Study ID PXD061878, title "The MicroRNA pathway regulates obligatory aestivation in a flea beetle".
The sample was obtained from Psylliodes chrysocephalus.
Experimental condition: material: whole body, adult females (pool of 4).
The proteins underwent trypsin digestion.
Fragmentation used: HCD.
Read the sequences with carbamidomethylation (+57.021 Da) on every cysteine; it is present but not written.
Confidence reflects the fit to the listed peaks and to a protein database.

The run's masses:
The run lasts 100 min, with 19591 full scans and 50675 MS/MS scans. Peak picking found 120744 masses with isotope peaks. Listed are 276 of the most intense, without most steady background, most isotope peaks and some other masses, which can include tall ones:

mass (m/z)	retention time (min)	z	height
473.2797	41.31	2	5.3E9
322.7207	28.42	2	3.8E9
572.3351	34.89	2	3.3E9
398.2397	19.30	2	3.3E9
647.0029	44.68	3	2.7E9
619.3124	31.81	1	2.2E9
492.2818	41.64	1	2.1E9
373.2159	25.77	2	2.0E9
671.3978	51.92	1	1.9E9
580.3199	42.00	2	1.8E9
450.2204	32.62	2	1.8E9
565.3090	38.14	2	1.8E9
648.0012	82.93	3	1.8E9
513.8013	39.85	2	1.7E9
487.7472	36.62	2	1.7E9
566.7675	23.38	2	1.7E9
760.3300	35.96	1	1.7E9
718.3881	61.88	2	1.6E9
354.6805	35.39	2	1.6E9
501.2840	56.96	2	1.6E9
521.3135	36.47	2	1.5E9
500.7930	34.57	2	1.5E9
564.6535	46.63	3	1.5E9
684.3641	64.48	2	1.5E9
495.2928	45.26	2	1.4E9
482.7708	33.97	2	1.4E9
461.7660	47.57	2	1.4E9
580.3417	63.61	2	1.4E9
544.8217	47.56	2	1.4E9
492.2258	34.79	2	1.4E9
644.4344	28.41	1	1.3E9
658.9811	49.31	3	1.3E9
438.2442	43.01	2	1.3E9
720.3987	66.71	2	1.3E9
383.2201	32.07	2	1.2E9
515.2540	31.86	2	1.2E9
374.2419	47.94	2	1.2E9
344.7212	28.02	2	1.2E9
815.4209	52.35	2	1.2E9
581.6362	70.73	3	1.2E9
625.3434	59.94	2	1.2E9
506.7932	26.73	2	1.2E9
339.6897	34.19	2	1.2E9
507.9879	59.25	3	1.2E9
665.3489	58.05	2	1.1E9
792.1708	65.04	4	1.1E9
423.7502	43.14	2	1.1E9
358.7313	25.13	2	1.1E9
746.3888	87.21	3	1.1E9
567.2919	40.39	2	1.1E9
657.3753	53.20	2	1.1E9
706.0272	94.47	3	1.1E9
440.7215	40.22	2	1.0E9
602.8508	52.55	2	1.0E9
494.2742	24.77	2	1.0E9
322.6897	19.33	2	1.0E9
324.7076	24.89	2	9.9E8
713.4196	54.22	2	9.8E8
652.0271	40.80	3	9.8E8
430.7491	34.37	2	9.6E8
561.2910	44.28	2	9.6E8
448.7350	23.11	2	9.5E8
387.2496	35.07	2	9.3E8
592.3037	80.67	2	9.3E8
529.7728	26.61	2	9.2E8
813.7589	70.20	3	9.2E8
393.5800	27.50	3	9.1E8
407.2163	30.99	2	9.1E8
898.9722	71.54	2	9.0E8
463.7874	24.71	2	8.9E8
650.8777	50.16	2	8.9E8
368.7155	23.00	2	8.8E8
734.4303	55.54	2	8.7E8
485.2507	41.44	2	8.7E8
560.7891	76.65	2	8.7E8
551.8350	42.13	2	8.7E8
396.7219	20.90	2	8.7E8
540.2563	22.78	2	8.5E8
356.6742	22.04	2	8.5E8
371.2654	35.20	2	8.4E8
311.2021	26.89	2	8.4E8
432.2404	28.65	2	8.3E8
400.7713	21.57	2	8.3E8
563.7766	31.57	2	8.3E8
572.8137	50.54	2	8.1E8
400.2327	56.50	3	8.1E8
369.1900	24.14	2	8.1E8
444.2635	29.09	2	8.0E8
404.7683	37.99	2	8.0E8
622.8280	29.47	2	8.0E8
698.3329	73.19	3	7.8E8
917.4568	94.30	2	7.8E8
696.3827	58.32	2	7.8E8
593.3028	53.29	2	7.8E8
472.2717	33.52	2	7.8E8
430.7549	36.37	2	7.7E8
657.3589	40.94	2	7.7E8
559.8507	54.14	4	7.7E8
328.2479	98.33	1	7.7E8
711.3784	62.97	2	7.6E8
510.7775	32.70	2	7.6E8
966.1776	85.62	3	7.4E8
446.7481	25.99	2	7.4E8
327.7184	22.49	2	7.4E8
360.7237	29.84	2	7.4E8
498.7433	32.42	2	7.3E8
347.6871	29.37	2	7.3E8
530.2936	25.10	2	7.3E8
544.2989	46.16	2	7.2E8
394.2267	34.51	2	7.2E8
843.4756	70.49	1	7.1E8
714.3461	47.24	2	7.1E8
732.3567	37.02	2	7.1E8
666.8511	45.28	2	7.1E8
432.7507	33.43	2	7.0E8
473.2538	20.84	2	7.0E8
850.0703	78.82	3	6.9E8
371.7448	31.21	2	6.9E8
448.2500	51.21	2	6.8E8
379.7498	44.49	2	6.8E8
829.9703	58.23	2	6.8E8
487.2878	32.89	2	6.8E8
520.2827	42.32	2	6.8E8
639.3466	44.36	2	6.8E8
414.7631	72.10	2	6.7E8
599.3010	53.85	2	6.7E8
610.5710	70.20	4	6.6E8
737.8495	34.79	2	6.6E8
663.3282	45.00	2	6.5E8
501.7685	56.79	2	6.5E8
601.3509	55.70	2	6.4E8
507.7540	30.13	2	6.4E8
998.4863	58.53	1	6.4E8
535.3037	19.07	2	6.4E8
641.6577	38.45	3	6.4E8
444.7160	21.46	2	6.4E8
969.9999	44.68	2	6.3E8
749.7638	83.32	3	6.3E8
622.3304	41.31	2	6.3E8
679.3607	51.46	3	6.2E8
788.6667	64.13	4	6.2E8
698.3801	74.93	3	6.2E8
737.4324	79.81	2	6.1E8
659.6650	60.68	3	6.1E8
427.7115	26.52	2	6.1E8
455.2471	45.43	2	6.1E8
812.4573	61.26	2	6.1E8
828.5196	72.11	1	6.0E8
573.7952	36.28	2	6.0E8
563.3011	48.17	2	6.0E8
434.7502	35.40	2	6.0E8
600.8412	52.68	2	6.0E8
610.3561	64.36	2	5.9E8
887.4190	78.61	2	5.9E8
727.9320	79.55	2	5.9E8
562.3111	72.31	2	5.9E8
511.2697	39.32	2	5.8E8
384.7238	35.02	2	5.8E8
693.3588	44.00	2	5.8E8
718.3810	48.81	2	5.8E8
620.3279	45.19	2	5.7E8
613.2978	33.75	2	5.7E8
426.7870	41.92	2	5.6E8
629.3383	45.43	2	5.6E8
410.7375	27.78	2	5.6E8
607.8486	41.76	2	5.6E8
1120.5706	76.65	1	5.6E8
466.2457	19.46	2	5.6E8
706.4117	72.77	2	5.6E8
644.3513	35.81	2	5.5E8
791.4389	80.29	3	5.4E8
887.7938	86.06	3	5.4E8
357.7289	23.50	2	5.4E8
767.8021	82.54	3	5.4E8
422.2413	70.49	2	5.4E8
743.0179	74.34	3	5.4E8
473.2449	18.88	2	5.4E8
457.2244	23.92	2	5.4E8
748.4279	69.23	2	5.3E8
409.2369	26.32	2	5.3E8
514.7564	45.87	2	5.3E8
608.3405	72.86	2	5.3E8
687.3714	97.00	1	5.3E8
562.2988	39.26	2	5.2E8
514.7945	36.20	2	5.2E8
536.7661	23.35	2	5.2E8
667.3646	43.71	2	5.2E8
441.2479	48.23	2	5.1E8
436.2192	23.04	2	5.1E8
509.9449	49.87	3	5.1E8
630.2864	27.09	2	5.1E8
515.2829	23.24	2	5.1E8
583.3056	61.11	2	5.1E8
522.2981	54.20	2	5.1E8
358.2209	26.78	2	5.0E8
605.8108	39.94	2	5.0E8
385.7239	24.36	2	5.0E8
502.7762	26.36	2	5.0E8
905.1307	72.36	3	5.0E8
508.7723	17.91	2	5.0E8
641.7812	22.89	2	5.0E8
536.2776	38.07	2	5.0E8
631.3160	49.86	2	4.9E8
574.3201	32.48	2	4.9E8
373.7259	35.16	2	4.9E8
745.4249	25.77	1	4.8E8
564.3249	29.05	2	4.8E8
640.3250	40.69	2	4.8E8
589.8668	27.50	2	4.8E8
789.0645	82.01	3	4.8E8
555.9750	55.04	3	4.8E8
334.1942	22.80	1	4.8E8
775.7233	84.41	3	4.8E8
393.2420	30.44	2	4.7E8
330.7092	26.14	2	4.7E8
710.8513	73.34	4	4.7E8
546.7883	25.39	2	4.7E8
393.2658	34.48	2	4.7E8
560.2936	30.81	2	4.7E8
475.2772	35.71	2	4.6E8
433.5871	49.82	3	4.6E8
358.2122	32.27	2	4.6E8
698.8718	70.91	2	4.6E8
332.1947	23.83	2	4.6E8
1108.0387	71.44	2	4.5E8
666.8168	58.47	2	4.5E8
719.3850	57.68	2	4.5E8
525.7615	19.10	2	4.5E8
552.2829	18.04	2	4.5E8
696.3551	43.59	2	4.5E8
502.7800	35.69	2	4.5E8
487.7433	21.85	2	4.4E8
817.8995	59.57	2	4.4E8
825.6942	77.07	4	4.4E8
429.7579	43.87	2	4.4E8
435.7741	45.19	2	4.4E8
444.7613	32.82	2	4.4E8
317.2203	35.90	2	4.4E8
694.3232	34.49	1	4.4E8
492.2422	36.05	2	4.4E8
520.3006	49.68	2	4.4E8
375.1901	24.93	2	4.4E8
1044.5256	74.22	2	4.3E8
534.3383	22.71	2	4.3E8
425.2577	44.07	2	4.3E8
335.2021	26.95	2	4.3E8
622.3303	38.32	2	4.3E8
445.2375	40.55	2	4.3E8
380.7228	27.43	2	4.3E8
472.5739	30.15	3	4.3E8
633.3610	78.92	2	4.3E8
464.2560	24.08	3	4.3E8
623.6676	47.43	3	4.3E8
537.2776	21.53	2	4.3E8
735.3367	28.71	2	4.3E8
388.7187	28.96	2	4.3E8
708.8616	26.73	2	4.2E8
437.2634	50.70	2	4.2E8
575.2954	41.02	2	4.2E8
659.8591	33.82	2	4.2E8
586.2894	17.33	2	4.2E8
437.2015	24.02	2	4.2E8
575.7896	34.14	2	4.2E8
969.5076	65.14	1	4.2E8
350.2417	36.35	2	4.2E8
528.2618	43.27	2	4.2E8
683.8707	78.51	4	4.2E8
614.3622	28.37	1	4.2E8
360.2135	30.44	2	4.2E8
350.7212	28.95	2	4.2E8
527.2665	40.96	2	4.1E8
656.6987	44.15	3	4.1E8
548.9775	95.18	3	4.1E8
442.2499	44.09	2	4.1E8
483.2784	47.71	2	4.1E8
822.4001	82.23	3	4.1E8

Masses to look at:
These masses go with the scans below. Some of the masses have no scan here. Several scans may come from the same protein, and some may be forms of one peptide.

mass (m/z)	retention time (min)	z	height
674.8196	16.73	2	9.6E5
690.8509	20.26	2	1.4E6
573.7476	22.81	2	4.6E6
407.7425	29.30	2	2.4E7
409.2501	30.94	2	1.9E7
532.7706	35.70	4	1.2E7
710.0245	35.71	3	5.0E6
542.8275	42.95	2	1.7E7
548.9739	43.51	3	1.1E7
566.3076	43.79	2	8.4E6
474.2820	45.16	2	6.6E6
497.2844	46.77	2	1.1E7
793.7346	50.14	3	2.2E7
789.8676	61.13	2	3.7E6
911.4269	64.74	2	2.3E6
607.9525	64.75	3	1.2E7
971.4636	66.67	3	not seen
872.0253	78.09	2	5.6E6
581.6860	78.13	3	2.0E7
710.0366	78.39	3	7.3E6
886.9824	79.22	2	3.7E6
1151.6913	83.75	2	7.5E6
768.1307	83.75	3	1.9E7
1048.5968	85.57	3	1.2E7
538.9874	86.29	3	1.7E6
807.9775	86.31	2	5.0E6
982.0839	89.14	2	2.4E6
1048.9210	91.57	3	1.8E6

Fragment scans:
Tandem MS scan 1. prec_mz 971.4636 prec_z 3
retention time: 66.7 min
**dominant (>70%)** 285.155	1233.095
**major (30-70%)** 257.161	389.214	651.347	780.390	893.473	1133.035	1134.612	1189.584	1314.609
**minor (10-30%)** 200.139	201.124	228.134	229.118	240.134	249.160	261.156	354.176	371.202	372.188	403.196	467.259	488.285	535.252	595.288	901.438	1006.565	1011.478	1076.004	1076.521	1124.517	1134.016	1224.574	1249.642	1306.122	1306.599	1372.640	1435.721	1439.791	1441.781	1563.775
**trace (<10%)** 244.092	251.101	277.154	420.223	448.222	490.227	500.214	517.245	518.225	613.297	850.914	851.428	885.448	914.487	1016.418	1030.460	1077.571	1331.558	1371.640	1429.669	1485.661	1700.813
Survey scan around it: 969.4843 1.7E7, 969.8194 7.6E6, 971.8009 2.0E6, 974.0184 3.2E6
Peaks accounted for:
200.14  internal-NI-CO
201.12  internal-SI
228.13  internal-NI
244.09  internal-NE
249.16  internal-IY-CO
251.10  internal-YS
257.16  a3
261.16  y2
277.15  internal-IY
285.16  b3
371.20  y3-H2O
372.19  y3-NH3
389.21  y3
420.22  a4
448.22  b4
488.29  y4
517.25  b5-H2O
518.23  b5-NH3
535.25  b5
651.35  y5
780.39  y6
850.91  y14²⁺
893.47  y7
901.44  y15²⁺
1006.57  y8
1011.48  y17²⁺
1076.00  y18²⁺
1124.52  y19-NH3²⁺
1133.04  y19²⁺
1134.61  y10
1189.58  y20²⁺
1224.57  y21-NH3²⁺
1233.10  y21²⁺
1249.64  y11
1306.12  y22-NH3²⁺
1314.61  y22²⁺
1435.72  y12
1563.78  y13
1700.81  y14
Suggested sequence: GNIYSINEGYTHQWDGAILEYVQNK (prob. 0.99)

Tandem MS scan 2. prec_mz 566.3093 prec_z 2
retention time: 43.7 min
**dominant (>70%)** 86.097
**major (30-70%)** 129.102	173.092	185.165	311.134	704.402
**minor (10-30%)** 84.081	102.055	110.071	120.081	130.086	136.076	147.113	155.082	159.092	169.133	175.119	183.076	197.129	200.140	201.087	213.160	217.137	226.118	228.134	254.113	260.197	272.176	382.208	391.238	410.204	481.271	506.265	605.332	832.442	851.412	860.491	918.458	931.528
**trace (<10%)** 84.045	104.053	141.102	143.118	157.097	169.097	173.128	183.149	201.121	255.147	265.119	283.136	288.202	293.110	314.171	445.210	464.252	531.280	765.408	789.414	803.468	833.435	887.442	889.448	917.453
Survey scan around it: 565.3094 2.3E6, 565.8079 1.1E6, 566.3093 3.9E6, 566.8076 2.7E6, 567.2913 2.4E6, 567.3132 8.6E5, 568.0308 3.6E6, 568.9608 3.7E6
Peaks accounted for:
84.05  immonium E-H2O
84.08  immonium K-NH3
86.10  immonium L/I
102.06  a1
104.05  immonium M
129.10  y1-H2O
130.09  y1-NH3
147.11  y1
157.10  internal-GV
173.09  a2
183.08  b2-H2O
201.09  b2
228.13  internal-AGV
254.11  b3-H2O
260.20  y2
311.13  b4-H2O
314.17  internal-VVD
391.24  y3
410.20  b5-H2O
445.21  internal-VVDM
506.27  y4
605.33  y5
704.40  y6
803.47  y7
860.49  y8
931.53  y9
Suggested sequence: EAAGVVVDMIK (prob. 0.99)

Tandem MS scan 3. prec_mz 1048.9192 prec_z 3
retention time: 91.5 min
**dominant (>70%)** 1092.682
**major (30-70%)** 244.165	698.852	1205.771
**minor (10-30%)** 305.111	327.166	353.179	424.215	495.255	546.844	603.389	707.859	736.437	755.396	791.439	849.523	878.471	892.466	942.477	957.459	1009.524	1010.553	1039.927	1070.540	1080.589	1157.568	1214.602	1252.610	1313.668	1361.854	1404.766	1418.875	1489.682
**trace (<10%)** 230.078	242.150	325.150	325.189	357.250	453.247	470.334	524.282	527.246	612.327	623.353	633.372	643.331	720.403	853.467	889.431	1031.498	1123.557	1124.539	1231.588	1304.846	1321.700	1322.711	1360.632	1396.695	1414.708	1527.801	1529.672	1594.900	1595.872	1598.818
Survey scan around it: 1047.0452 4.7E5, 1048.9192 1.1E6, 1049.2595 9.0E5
Peaks accounted for:
230.08  b2
242.15  internal-IQ
244.17  y2
325.19  internal-LPN
357.25  y3
453.25  internal-PNIQ
470.33  y4
524.28  internal-PNIQA
546.84  y10²⁺
603.39  y11²⁺
623.35  internal-PNIQAV
698.85  b13-H2O²⁺
707.86  b13²⁺
755.40  b14-H2O²⁺
892.47  b17²⁺
957.46  b8
1070.54  b9
1092.68  y10
1157.57  b10
1205.77  y11
1214.60  b11
1304.85  y12
1313.67  b12
1361.85  y13
1396.70  b13-H2O
1414.71  b13
1418.88  y14
1527.80  b14
1598.82  b15
Suggested sequence: NDEELN[Deamidated]KLLSGVTIAQGGVLPNIQAVLLPK (prob. 0.85); else N[Deamidated]DEELNKLLSGVTIAQGGVLPNIQAVLLPK (prob. 0.05)

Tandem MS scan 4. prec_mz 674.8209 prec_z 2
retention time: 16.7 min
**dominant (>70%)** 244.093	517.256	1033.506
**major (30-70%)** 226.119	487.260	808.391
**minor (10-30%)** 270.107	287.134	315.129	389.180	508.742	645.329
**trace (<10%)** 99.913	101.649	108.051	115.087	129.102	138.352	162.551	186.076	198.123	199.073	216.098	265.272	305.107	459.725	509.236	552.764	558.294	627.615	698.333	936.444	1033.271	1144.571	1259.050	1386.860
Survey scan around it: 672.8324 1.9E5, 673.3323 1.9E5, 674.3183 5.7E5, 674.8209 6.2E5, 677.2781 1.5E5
Peaks accounted for:
198.12  internal-PQ-CO
216.10  a3
226.12  internal-PQ
244.09  b3
287.13  a4
315.13  b4
389.18  internal-PQY
459.73  y8-H2O²⁺
487.26  y4
508.74  y9-NH3²⁺
517.26  y9²⁺
558.29  y5
645.33  y6
808.39  y7
936.44  y8
1033.51  y9
Suggested sequence: GDAAPQYSAPQSR at M+1 (prob. 0.99)

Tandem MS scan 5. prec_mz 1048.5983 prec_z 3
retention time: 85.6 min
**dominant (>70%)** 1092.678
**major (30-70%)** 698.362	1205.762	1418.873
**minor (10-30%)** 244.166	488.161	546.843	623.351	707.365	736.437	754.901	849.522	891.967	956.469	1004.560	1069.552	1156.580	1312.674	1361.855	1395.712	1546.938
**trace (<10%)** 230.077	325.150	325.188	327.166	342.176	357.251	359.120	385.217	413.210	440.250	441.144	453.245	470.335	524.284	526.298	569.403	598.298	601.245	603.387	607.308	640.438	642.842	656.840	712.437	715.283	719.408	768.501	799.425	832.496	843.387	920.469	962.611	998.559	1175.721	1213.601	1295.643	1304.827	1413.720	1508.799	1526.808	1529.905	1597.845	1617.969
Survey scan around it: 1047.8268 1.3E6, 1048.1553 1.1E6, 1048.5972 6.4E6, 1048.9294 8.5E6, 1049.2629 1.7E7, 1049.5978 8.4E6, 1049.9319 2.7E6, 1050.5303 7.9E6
Relative to scan 3, the neutral mass is about 0.96 Da lighter. Shared peaks include that scan's y4, y10, y10²⁺, y11, y11²⁺, y12, y13 and y14. Moved by the same mass, divided by the ion's charge: scan 3's b10 to 1156.58, b13 to 1413.72, b13²⁺ to 707.37, b14 to 1526.81, b15 to 1597.85.
Peaks accounted for:
230.08  b2
244.17  y2
325.19  internal-LPN
342.18  internal-QGGV
357.25  y3
359.12  b3
453.25  internal-PNIQ
470.34  y4
488.16  b4
524.28  internal-PNIQA
546.84  y10²⁺
569.40  y5
598.30  b11-H2O²⁺
601.25  b5
603.39  y11²⁺
607.31  b11²⁺
623.35  internal-PNIQAV
640.44  y6
656.84  b12²⁺
698.36  b13-H2O²⁺
707.37  b13²⁺
715.28  b6
754.90  b14-H2O²⁺
768.50  y7
799.43  b15²⁺
843.39  b7
891.97  b17²⁺
920.47  b18²⁺
956.47  b8
1069.55  b9
1092.68  y10
1156.58  b10
1205.76  y11
1213.60  b11
1295.64  b12-NH3
1304.83  y12
1312.67  b12
1361.86  y13
1395.71  b13-H2O
1413.72  b13
1418.87  y14
1508.80  b14-H2O
1526.81  b14
1529.91  y15-NH3
1546.94  y15
1597.85  b15
1617.97  y16
Suggested sequence: NDEELNKLLSGVTIAQGGVLPNIQAVLLPK (prob. 0.99)

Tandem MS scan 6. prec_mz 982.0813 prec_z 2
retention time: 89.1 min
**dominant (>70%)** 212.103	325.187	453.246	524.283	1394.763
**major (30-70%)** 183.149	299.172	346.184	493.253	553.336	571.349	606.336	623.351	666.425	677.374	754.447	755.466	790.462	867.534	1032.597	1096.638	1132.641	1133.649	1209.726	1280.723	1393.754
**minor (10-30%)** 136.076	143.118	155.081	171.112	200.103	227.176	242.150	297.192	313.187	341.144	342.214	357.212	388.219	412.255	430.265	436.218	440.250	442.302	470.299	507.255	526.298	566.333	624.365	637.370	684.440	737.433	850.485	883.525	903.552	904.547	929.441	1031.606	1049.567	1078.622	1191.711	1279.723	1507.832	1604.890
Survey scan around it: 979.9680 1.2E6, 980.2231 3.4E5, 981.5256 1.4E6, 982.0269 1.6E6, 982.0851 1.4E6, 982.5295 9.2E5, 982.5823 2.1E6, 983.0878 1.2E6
Peaks accounted for:
227.18  b2
299.17  internal-QAV
313.19  internal-IAQ
325.19  internal-LPN
357.21  internal-LSGV
412.26  y4-H2O
430.27  y4
442.30  a5
453.25  internal-PNIQ
470.30  b5
524.28  internal-PNIQA
553.34  b6-H2O
571.35  b6
623.35  internal-PNIQAV
666.43  b7-H2O
684.44  b7
737.43  y7-NH3
754.45  y7
755.47  b8
867.53  y8
883.53  b9
1078.62  b12-H2O
1096.64  b12
1191.71  b13-H2O
1209.73  b13
1279.72  y13
Suggested sequence: LLSGVTIAQGGVLPNIQAVL (prob. 0.90)

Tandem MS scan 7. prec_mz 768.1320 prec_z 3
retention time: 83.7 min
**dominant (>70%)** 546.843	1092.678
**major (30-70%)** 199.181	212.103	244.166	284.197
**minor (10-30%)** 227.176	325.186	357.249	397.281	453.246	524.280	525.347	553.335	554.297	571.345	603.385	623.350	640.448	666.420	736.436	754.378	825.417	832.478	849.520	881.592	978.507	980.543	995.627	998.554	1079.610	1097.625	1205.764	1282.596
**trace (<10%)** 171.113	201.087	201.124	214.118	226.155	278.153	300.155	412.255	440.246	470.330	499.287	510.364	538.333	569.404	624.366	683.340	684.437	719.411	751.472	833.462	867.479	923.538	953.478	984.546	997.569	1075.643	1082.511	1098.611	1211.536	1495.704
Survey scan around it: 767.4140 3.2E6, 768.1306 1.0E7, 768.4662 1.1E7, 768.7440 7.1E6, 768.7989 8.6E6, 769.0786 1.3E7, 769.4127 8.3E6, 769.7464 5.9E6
Relative to scan 3, the neutral mass is about 842.36 Da lighter. Shared peaks include scan 3's y2, y3, y4, y10, y10²⁺, y11 and y11²⁺.
Peaks accounted for:
171.11  internal-AV
199.18  a2
201.09  internal-AQ[Deamidated]
201.12  internal-LS
212.10  internal-PN
214.12  internal-GGV
226.16  y2-H2O
227.18  b2
244.17  y2
284.20  internal-AVL
325.19  internal-LPN
357.25  y3
397.28  internal-AVLL
412.26  internal-IQAV
453.25  internal-PNIQ
470.33  y4
524.28  internal-PNIQA
538.33  y10-NH3²⁺
546.84  y10²⁺
553.34  b6-H2O
569.40  y5
571.35  b6
603.39  y11²⁺
623.35  internal-PNIQAV
666.42  b7-H2O
751.47  y7-NH3
867.48  b9-NH3
980.54  b11-H2O
995.63  y9
998.55  b11
1075.64  y10-NH3
1079.61  b12-H2O
1092.68  y10
1097.63  b12
1205.76  y11
Suggested sequence: LLSGVTIAQ[Deamidated]GGVLPNIQAVLLPK (prob. 0.85); else LLSGVTIAQGGVLPNIQAVLLPK at M+1 (prob. 0.05)

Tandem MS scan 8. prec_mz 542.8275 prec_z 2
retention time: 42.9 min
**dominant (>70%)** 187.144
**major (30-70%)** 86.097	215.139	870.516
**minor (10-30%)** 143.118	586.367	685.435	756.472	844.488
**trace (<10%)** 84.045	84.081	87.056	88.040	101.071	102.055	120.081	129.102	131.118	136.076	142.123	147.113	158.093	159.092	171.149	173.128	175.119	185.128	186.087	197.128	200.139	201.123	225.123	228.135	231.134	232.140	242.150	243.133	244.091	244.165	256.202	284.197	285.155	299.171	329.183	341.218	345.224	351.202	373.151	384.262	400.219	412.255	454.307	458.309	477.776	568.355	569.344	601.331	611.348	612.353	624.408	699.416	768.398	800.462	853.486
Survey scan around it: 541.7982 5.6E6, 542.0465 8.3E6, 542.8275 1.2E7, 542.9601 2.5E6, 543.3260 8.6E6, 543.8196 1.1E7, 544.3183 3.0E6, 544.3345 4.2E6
Peaks accounted for:
84.05  immonium Q-NH3
86.10  immonium L/I
87.06  immonium N
101.07  immonium Q
158.09  y1-NH3
175.12  y1
186.09  internal-NA
187.14  a2
197.13  b2-H2O
200.14  internal-IN-CO
215.14  b2
228.14  internal-IN
232.14  y2
242.15  internal-QL
284.20  internal-LLG
285.16  internal-NAV
299.17  internal-INA
329.18  b3
341.22  internal-VQL
345.22  y3
400.22  b4
412.26  internal-AVQL
458.31  y4
569.34  y5-NH3
586.37  y5
685.44  y6
756.47  y7
853.49  y8-NH3
870.52  y8
Suggested sequence: TINAVQLLGR (prob. 0.99)

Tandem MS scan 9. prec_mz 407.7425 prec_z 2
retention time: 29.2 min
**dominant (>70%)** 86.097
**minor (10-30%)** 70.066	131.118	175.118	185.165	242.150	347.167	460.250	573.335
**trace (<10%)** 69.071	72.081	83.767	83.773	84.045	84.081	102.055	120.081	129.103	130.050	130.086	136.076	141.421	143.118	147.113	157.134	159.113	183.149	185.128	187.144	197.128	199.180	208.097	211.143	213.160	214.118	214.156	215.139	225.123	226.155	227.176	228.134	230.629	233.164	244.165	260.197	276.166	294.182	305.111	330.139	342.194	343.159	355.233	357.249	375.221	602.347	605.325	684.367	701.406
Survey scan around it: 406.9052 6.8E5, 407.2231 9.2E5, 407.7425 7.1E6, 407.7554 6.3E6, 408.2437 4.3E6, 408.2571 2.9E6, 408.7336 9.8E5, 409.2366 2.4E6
Peaks accounted for:
84.05  immonium Q-NH3
86.10  immonium L/I
175.12  y1
199.18  internal-LL-CO
214.16  a2
225.12  b2-NH3
227.18  internal-LL
230.63  y4²⁺
242.15  b2
330.14  y3-NH3
342.19  y6-H2O²⁺
347.17  y3
355.23  b3
460.25  y4
573.34  y5
684.37  y6-NH3
Suggested sequence: LQLLGDR (prob. 0.98)

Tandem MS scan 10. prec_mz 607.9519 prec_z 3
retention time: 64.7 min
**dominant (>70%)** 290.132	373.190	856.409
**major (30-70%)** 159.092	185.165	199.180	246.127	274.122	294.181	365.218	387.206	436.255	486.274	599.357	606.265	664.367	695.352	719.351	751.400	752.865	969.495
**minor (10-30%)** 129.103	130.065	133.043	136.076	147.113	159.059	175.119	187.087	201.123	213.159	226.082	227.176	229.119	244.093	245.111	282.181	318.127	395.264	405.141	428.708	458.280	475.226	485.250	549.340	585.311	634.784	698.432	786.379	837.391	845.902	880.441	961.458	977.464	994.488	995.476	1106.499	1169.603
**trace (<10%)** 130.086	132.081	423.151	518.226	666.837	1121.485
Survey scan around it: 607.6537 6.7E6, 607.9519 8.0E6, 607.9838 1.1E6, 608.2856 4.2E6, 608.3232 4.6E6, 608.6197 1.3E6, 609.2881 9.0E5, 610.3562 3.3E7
Peaks accounted for:
136.08  immonium Y
159.09  immonium W
175.12  y1
290.13  a2
318.13  b2
423.15  internal-DGYS
428.71  y7²⁺
475.23  y4
485.25  y8²⁺
585.31  y10²⁺
606.27  y5
666.84  y11²⁺
695.35  y12²⁺
719.35  y6
752.87  y13²⁺
837.39  y14-NH3²⁺
845.90  y14²⁺
856.41  y7
969.50  y8
1169.60  y10
Suggested sequence: MWDGYSLLHIMGNER (prob. 0.99)

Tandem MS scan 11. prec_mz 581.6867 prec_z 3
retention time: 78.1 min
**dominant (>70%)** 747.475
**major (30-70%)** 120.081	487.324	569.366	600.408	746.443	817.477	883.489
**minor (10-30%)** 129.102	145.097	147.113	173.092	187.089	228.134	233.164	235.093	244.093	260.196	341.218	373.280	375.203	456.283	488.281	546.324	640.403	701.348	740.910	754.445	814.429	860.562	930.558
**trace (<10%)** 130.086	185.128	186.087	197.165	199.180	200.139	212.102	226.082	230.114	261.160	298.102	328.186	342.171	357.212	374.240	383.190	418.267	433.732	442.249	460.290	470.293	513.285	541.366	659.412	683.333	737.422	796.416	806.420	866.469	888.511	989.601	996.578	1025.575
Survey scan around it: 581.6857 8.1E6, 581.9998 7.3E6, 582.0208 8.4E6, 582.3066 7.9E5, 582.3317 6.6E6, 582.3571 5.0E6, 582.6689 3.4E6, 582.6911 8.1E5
Peaks accounted for:
120.08  immonium F
129.10  y1-H2O
130.09  y1-NH3
147.11  y1
185.13  internal-LA
186.09  internal-AN
200.14  internal-IN-CO
226.08  internal-NE-H2O
228.13  internal-IN
233.16  internal-LF-CO
244.09  internal-NE
260.20  y2
261.16  internal-LF
328.19  internal-LDV
341.22  internal-INL
357.21  b3
373.28  y3
374.24  y6²⁺
375.20  internal-FIN
433.73  b8-NH3²⁺
442.25  b8²⁺
456.28  b4
470.29  y4-NH3
487.32  y4
569.37  b5
600.41  y5
640.40  b6
737.42  b7-NH3
747.48  y6
754.45  b7
860.56  y7
866.47  b8-NH3
883.49  b8
989.60  y8
996.58  b9
Suggested sequence: KLDVLANELFINLLK (prob. 0.99)

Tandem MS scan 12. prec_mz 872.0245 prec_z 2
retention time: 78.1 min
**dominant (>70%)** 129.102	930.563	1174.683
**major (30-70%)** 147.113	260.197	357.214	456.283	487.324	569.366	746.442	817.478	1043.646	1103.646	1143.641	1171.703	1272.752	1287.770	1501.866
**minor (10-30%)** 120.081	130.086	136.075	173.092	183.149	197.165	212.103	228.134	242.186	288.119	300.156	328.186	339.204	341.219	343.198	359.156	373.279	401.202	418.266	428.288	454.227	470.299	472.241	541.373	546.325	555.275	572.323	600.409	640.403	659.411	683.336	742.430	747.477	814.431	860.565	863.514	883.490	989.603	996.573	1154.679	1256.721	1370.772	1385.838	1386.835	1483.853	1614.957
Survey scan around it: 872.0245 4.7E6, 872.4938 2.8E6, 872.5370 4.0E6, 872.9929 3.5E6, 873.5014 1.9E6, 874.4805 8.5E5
The same neutral mass as scan 11, in a different charge state and at about the same time. Recurring here: that scan's y1, y2, y3, y4, y5, y6, y7 and y8.
Peaks accounted for:
120.08  immonium F
129.10  y1-H2O
130.09  y1-NH3
147.11  y1
228.13  internal-IN
242.19  b2
260.20  y2
328.19  internal-LDV
339.20  b3-H2O
341.22  internal-INL
357.21  b3
373.28  y3
428.29  a4
456.28  b4
470.30  y4-NH3
487.32  y4
541.37  a5
569.37  b5
572.32  b10²⁺
600.41  y5
640.40  b6
742.43  b13²⁺
747.48  y6
860.57  y7
863.51  precursor-NH3²⁺
883.49  b8
989.60  y8
996.57  b9
1103.65  y9
1143.64  b10
1174.68  y10
1256.72  b11
1287.77  y11
1370.77  b12
1386.84  y12
1483.85  b13
1501.87  y13
1614.96  y14
Suggested sequence: KLDVLANELFINLLK (prob. 0.99)

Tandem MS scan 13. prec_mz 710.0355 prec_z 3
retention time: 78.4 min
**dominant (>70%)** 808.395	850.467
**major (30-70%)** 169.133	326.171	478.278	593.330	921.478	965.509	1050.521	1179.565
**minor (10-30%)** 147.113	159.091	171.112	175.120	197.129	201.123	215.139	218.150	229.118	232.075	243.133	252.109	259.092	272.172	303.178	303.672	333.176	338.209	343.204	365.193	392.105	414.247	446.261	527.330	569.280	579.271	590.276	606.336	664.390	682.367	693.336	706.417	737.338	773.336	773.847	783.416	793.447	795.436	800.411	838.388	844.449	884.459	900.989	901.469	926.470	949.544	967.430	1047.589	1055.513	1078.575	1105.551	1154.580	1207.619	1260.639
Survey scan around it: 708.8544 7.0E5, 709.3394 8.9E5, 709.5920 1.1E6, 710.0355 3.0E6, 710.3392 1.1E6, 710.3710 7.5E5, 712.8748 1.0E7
Peaks accounted for:
147.11  y1
201.12  y2-NH3
215.14  internal-IE-CO
218.15  y2
229.12  internal-DI
243.13  internal-IE
252.11  b2
259.09  internal-EE
303.67  b5²⁺
333.18  y3
365.19  b3
446.26  y4
478.28  b4
593.33  y5
606.34  b5
706.42  y6
793.45  y7
808.40  b7
850.47  y8
921.48  b8
949.54  y9
1050.52  b9
1078.58  y10
1179.57  b10
1207.62  y11
Suggested sequence: HNIIQSDIEEVGSLFLDAK (prob. 0.99)

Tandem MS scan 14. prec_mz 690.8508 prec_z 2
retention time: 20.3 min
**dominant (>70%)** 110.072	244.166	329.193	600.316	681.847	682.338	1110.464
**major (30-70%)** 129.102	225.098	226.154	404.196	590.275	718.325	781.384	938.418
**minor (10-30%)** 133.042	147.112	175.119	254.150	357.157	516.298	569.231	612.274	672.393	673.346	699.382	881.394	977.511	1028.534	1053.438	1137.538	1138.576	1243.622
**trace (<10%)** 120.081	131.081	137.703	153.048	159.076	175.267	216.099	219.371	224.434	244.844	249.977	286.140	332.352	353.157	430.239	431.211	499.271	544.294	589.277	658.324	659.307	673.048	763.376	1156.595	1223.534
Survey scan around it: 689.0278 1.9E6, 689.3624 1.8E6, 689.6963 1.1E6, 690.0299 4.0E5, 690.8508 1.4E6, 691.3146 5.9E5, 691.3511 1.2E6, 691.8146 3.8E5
Peaks accounted for:
110.07  immonium H
129.10  y1-H2O
133.04  immonium C(cam)
147.11  y1
216.10  internal-SQ
225.10  b2
226.15  y2-H2O
244.17  y2
353.16  b3
357.16  internal-PVC
404.20  y3
431.21  b8-NH3²⁺
569.23  b5
600.32  y5
681.85  precursor-H2O²⁺
682.34  precursor-NH3²⁺
699.38  y6
763.38  b7-H2O
781.38  b7
977.51  b9
1028.53  y9
1137.54  b10
1138.58  y10-H2O
1156.60  y10
1243.62  y11
Suggested sequence: HSQSEIVPVCPK (prob. 0.99)

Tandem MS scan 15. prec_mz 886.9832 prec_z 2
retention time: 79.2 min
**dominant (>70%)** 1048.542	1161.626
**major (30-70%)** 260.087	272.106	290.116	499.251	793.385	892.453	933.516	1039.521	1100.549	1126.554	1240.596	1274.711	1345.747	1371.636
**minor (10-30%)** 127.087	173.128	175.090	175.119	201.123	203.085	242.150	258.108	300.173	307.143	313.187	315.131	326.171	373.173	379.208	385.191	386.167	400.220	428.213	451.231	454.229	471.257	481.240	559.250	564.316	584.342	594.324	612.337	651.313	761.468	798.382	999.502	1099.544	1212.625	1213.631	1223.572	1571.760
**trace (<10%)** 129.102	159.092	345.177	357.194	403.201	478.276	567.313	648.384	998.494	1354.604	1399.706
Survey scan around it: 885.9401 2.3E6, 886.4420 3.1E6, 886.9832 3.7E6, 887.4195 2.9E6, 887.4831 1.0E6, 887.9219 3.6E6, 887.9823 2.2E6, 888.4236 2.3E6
Peaks accounted for:
175.12  y1
242.15  internal-AGL
258.11  b3
313.19  internal-AGLA
315.13  b4
379.21  y3
400.22  a5
428.21  b5
471.26  a6
478.28  y4
481.24  b6-H2O
499.25  b6
584.34  a7
594.32  b7-H2O
612.34  b7
648.38  y6
761.47  y7
933.52  y9
1048.54  y10
1161.63  y11
1274.71  y12
1345.75  y13
Suggested sequence: GEAGLAILN[Deamidated]GDIGIVGFR (prob. 0.99)

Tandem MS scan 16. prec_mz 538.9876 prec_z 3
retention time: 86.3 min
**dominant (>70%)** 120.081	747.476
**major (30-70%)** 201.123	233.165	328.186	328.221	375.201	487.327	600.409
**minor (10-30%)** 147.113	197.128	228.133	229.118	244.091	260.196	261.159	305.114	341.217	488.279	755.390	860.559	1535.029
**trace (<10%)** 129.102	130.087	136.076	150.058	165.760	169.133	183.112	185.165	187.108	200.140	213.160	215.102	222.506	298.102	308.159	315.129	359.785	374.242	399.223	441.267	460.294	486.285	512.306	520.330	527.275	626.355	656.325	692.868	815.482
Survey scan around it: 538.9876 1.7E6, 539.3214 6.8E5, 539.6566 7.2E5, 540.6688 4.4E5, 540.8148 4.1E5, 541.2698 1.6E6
Relative to scan 12, this peptide measures about 128.09 Da lighter. Shared peaks include that scan's y1, y2, y4, y5, y6 and y7. Shifted by that mass: that scan's b3 to 229.12 (b2 here), b4 to 328.19 (b3 here), b5 to 441.27 (b4 here), b6 to 512.31 (b5 here), b8 to 755.39 (b7 here).
Peaks accounted for:
120.08  immonium F
129.10  y1-H2O
130.09  y1-NH3
147.11  y1
185.17  internal-VL-CO
187.11  internal-DV-CO
200.14  internal-IN-CO
201.12  a2
213.16  internal-VL
215.10  internal-DV
228.13  internal-IN
229.12  b2
233.17  internal-LF-CO
244.09  internal-NE
260.20  y2
261.16  internal-LF
315.13  internal-ANE
328.19  b3
341.22  internal-INL
374.24  y6²⁺
375.20  internal-FIN
399.22  internal-DVLA
441.27  b4
487.33  y4
512.31  b5
600.41  y5
626.36  b6
747.48  y6
755.39  b7
860.56  y7
Suggested sequence: LDVLANELFINLLK (prob. 0.99)

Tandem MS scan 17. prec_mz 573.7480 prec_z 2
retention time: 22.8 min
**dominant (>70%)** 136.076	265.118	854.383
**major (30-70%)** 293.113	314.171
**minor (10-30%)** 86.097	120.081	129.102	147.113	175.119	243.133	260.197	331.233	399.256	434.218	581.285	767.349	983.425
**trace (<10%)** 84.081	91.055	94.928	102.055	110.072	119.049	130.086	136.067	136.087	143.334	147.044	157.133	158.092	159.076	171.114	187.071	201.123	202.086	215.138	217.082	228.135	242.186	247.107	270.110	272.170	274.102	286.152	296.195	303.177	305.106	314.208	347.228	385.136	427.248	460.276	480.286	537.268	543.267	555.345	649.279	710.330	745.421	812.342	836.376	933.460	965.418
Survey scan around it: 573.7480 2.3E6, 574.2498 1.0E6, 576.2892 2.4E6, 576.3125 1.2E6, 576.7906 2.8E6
Peaks accounted for:
102.06  immonium E
120.08  immonium F
136.08  immonium Y
158.09  y1-NH3
159.08  internal-GE-CO
175.12  y1
187.07  internal-GE
217.08  internal-ES
265.12  a2
274.10  internal-ESG
286.15  y2-NH3
293.11  b2
303.18  y2
434.22  y3
581.29  y4
710.33  y5
767.35  y6
836.38  y7-H2O
854.38  y7
965.42  y8-H2O
983.43  y8
Suggested sequence: YESGEFMQR (prob. 0.99)

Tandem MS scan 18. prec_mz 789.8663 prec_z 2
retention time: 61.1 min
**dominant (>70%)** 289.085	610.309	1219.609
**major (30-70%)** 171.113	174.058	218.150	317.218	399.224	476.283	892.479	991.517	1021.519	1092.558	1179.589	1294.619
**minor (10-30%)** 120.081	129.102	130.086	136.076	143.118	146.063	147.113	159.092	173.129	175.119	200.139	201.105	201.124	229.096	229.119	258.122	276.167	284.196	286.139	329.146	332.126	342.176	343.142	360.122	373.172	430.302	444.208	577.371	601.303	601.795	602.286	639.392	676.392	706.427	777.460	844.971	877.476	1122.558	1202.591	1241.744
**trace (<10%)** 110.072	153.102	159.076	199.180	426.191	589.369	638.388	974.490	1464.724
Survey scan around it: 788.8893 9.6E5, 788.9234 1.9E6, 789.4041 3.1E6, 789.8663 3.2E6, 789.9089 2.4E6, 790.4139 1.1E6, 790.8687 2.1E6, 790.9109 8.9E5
Peaks accounted for:
146.06  a1
173.13  internal-SI-CO
174.06  b1
175.12  y1
201.12  internal-SI
276.17  y2
289.09  b2
332.13  a3
343.14  internal-PMN
360.12  b3
476.28  y4
589.37  y5
601.30  y11-H2O²⁺
601.80  y11-NH3²⁺
610.31  y11²⁺
676.39  y6
877.48  y8
974.49  y9-NH3
991.52  y9
1122.56  y10
1202.59  y11-NH3
1219.61  y11
Suggested sequence: [Acetyl]-MDAPMNSNSISLTR (prob. 0.99)

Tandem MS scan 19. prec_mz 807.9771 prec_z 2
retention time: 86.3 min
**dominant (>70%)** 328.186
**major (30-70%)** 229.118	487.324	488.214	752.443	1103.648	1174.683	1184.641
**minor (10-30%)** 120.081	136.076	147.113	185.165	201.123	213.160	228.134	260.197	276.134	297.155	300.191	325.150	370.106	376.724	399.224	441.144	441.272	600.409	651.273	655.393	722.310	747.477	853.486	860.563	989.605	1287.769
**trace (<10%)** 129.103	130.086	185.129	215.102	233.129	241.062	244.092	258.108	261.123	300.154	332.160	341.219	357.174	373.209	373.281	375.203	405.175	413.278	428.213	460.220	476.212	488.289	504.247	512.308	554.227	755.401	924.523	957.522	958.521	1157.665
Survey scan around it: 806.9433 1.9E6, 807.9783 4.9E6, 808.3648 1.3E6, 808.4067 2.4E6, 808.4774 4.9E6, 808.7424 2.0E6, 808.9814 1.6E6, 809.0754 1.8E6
The same neutral mass as scan 16, in a different charge state and at about the same time. Shared peaks include that scan's b5, b7, y1, y2, y4, y5, y6 and y7.
Peaks accounted for:
120.08  immonium F
129.10  y1-H2O
130.09  y1-NH3
147.11  y1
185.13  internal-LA
185.17  internal-VL-CO
201.12  a2
213.16  internal-VL
215.10  internal-DV
228.13  internal-IN
229.12  b2
244.09  internal-NE
260.20  y2
300.19  a3
328.19  b3
341.22  internal-INL
357.17  internal-NEL
373.28  y3
375.20  internal-FIN
399.22  internal-DVLA
413.28  a4
428.21  internal-LANE
441.27  b4
487.32  y4
488.29  internal-LFIN
504.25  internal-NELF
512.31  b5
600.41  y5
747.48  y6
755.40  b7
860.56  y7
989.61  y8
1103.65  y9
1157.67  y10-NH3
1174.68  y10
1287.77  y11
Suggested sequence: LDVLANELFINLLK (prob. 0.99)

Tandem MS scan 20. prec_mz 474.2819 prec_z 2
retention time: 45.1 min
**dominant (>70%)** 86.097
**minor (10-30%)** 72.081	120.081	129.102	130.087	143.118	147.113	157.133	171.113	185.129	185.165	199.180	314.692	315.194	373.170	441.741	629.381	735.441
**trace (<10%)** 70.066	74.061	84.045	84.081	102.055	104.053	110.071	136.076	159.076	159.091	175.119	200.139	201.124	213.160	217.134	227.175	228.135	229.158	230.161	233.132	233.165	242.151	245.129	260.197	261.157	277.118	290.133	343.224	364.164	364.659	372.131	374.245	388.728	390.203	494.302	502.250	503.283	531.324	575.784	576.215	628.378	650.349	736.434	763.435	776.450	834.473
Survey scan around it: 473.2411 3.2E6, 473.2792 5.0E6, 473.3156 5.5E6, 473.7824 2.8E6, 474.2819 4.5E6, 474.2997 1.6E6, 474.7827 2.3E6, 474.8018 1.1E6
Peaks accounted for:
84.05  immonium E-H2O
84.08  immonium K-NH3
86.10  immonium L/I
102.06  immonium E
120.08  immonium F
129.10  y1-H2O
130.09  y1-NH3
147.11  y1
157.13  a2
185.13  b2
261.16  y2
390.20  internal-IFE
503.28  y4
650.35  y5
763.44  y6
834.47  y7
Suggested sequence: IAIFELNK (prob. 0.99)

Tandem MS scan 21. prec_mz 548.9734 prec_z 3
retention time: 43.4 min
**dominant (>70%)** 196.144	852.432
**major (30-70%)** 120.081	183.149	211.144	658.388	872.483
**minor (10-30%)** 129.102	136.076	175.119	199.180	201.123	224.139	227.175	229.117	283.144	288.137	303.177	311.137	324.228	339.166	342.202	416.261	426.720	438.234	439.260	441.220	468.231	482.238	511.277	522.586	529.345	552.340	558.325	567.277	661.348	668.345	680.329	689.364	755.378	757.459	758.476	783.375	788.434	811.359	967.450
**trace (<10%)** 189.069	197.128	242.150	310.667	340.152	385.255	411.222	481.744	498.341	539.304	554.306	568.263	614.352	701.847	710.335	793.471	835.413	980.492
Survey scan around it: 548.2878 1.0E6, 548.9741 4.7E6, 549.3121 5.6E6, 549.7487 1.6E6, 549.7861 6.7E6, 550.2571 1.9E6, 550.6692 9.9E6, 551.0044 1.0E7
Peaks accounted for:
175.12  y1
183.15  a2
211.14  b2
324.23  b3
342.20  internal-ILD
426.72  y7²⁺
441.22  y3
481.74  y8-H2O²⁺
482.24  y8-NH3²⁺
511.28  y13³⁺
552.34  b5
554.31  y4
661.35  y11²⁺
668.35  y5
755.38  y6
835.41  y7-NH3
852.43  y7
980.49  y8
Suggested sequence: IPILDIQPSNIHER (prob. 0.99)

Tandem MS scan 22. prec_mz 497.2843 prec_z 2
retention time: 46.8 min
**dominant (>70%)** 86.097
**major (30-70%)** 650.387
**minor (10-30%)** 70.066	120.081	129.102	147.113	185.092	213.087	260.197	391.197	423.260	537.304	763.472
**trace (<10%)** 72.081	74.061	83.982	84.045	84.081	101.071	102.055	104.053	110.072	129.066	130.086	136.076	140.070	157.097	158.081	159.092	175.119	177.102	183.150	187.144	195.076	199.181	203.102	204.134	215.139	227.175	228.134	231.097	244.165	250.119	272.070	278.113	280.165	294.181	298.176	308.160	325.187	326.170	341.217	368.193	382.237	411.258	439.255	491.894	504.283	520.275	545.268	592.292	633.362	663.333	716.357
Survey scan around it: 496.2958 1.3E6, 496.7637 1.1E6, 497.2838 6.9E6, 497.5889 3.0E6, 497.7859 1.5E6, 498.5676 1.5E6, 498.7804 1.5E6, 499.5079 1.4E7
Peaks accounted for:
74.06  immonium T
84.05  immonium E-H2O
84.08  immonium K-NH3
86.10  immonium L/I
102.06  a1
129.10  y1-H2O
130.09  y1-NH3
136.08  immonium Y
147.11  y1
187.14  internal-TI-CO
199.18  internal-IL-CO
203.10  a2
213.09  b2-H2O
215.14  internal-TI
227.18  internal-IL
228.13  internal-LN
231.10  b2
250.12  internal-NY-CO
260.20  y2
278.11  internal-NY
326.17  b3-H2O
341.22  internal-ILN
382.24  y6²⁺
391.20  internal-LNY
423.26  y3
439.26  b4-H2O
504.28  internal-ILNY
520.28  y4-NH3
537.30  y4
633.36  y5-NH3
650.39  y5
716.36  b6-H2O
763.47  y6
Suggested sequence: ETILNYLK (prob. 0.99)

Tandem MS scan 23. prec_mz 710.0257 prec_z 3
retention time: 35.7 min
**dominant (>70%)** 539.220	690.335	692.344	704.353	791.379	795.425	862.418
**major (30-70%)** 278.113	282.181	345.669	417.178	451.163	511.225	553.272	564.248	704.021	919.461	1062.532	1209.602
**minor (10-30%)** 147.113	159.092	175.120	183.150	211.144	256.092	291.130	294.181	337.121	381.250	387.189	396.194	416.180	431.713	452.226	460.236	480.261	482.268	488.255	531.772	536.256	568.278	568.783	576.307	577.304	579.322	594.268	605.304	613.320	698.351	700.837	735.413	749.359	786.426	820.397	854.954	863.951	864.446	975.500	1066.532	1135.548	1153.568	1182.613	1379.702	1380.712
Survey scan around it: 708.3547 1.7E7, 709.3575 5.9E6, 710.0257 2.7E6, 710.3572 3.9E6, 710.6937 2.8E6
Peaks accounted for:
175.12  y1
183.15  internal-PI-CO
211.14  internal-PI
256.09  b3-H2O
278.11  internal-NY
282.18  internal-PIA
345.67  y5²⁺
381.25  internal-PIAV
387.19  y6-H2O²⁺
396.19  y6²⁺
431.71  y7²⁺
452.23  y3
460.24  b9²⁺
488.26  y8²⁺
511.23  a5
531.77  y9²⁺
539.22  b5
553.27  y4
568.28  b11-H2O²⁺
568.78  b11-H2O²⁺ M+1
605.30  y10²⁺
690.34  y5
704.02  precursor-H2O³⁺
704.35  precursor-NH3³⁺
749.36  b7
786.43  y14-H2O²⁺
791.38  y6
795.43  y14²⁺
820.40  b8
854.95  y15-H2O²⁺
862.42  y7
863.95  y15²⁺
864.45  y15²⁺ M+1
919.46  b9
975.50  y8
1062.53  y9
1066.53  b10
1135.55  b11-H2O
1153.57  b11
1209.60  y10
1379.70  y12
1380.71  y12 M+1
Suggested sequence: GSEQHPIAVFSLATHTNYR (prob. 0.99)

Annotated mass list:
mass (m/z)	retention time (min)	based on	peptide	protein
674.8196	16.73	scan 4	GDAAPQYSAPQSR at M+1	Collagen IV NC1 domain-containing protein (A0A9P0D3D8)
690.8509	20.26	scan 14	HSQSEIVPVCPK	Collagen IV NC1 domain-containing protein (A0A9P0D3D8)
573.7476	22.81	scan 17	YESGEFMQR	Single-stranded DNA-binding protein, mitochondrial (A0A9P0CZ84)
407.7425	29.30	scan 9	LQLLGDR	Collagen IV NC1 domain-containing protein (A0A9P0D3D8)
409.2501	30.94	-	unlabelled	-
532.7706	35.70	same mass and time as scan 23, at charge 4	GSEQHPIAVFSLATHTNYR	Single-stranded DNA-binding protein, mitochondrial (A0A9P0CZ84)
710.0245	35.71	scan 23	GSEQHPIAVFSLATHTNYR	Single-stranded DNA-binding protein, mitochondrial (A0A9P0CZ84)
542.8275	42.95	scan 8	TINAVQLLGR	Single-stranded DNA-binding protein, mitochondrial (A0A9P0CZ84)
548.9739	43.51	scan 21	IPILDIQPSNIHER	Fructose-1,6-bisphosphatase isozyme 2 (A0A9P0CK28)
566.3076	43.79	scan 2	EAAGVVVDMIK	RuvB-like helicase (A0A9P0CN99)
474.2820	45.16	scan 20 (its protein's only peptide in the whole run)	IAIFELNK	Coronin (A0A9P0CIG9) (rests on one peptide)
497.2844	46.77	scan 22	ETILNYLK	Single-stranded DNA-binding protein, mitochondrial (A0A9P0CZ84)
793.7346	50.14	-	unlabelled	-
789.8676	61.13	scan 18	[Acetyl]-MDAPMNSNSISLTR	Fructose-1,6-bisphosphatase isozyme 2 (A0A9P0CK28)
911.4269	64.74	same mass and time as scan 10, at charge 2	MWDGYSLLHIMGNER	Collagen IV NC1 domain-containing protein (A0A9P0D3D8)
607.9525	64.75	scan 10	MWDGYSLLHIMGNER	Collagen IV NC1 domain-containing protein (A0A9P0D3D8)
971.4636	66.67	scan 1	GNIYSINEGYTHQWDGAILEYVQNK	Fructose-1,6-bisphosphatase isozyme 2 (A0A9P0CK28)
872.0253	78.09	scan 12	KLDVLANELFINLLK	Fructose-1,6-bisphosphatase isozyme 2 (A0A9P0CK28)
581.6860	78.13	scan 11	KLDVLANELFINLLK	Fructose-1,6-bisphosphatase isozyme 2 (A0A9P0CK28)
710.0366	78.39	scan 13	HNIIQSDIEEVGSLFLDAK	RuvB-like helicase (A0A9P0CN99)
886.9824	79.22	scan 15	GEAGLAILN[Deamidated]GDIGIVGFR	Collagen IV NC1 domain-containing protein (A0A9P0D3D8)
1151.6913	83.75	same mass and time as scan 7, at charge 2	LLSGVTIAQ[Deamidated]GGVLPNIQAVLLPK	Histone H2A (A0A9P0CU02)
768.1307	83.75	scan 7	LLSGVTIAQ[Deamidated]GGVLPNIQAVLLPK	Histone H2A (A0A9P0CU02)
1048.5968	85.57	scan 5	NDEELNKLLSGVTIAQGGVLPNIQAVLLPK	Histone H2A (A0A9P0CU02)
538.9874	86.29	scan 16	LDVLANELFINLLK	Fructose-1,6-bisphosphatase isozyme 2 (A0A9P0CK28)
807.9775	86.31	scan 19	LDVLANELFINLLK	Fructose-1,6-bisphosphatase isozyme 2 (A0A9P0CK28)
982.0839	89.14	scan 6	LLSGVTIAQGGVLPNIQAVL	Histone H2A (A0A9P0CU02)
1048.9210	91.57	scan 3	NDEELN[Deamidated]KLLSGVTIAQGGVLPNIQAVLLPK (site uncertain)	Histone H2A (A0A9P0CU02)

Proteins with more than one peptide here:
- Scans 1, 11, 12, 16, 18, 19 and 21: 5 peptides of Fructose-1,6-bisphosphatase isozyme 2 (PSYICH_LOCUS1539, A0A9P0CK28). These scans cover residues 1-14, 72-86, 206-230 and 299-312 of its 337 residues.
- Scans 2 and 13: 2 peptides of RuvB-like helicase (PSYICH_LOCUS4079, A0A9P0CN99). These scans cover residues 47-57 and 423-441 of its 456 residues.
- Scans 3, 5, 6 and 7: 3 peptides of Histone H2A (PSYICH_LOCUS9137, A0A9P0CU02). These scans cover residues 89-118 of its 139 residues.
- Scans 4, 9, 10, 14 and 15: 5 peptides of Collagen IV NC1 domain-containing protein (PSYICH_LOCUS9527, A0A9P0D3D8). These scans cover residues 706-712, 831-848, 1524-1536, 1543-1554 and 1559-1573 of its 1874 residues.
- Scans 8, 17, 22 and 23: 4 peptides of Single-stranded DNA-binding protein, mitochondrial (PSYICH_LOCUS11208, A0A9P0CZ84). These scans cover residues 64-73, 82-109 and 124-131 of its 172 residues.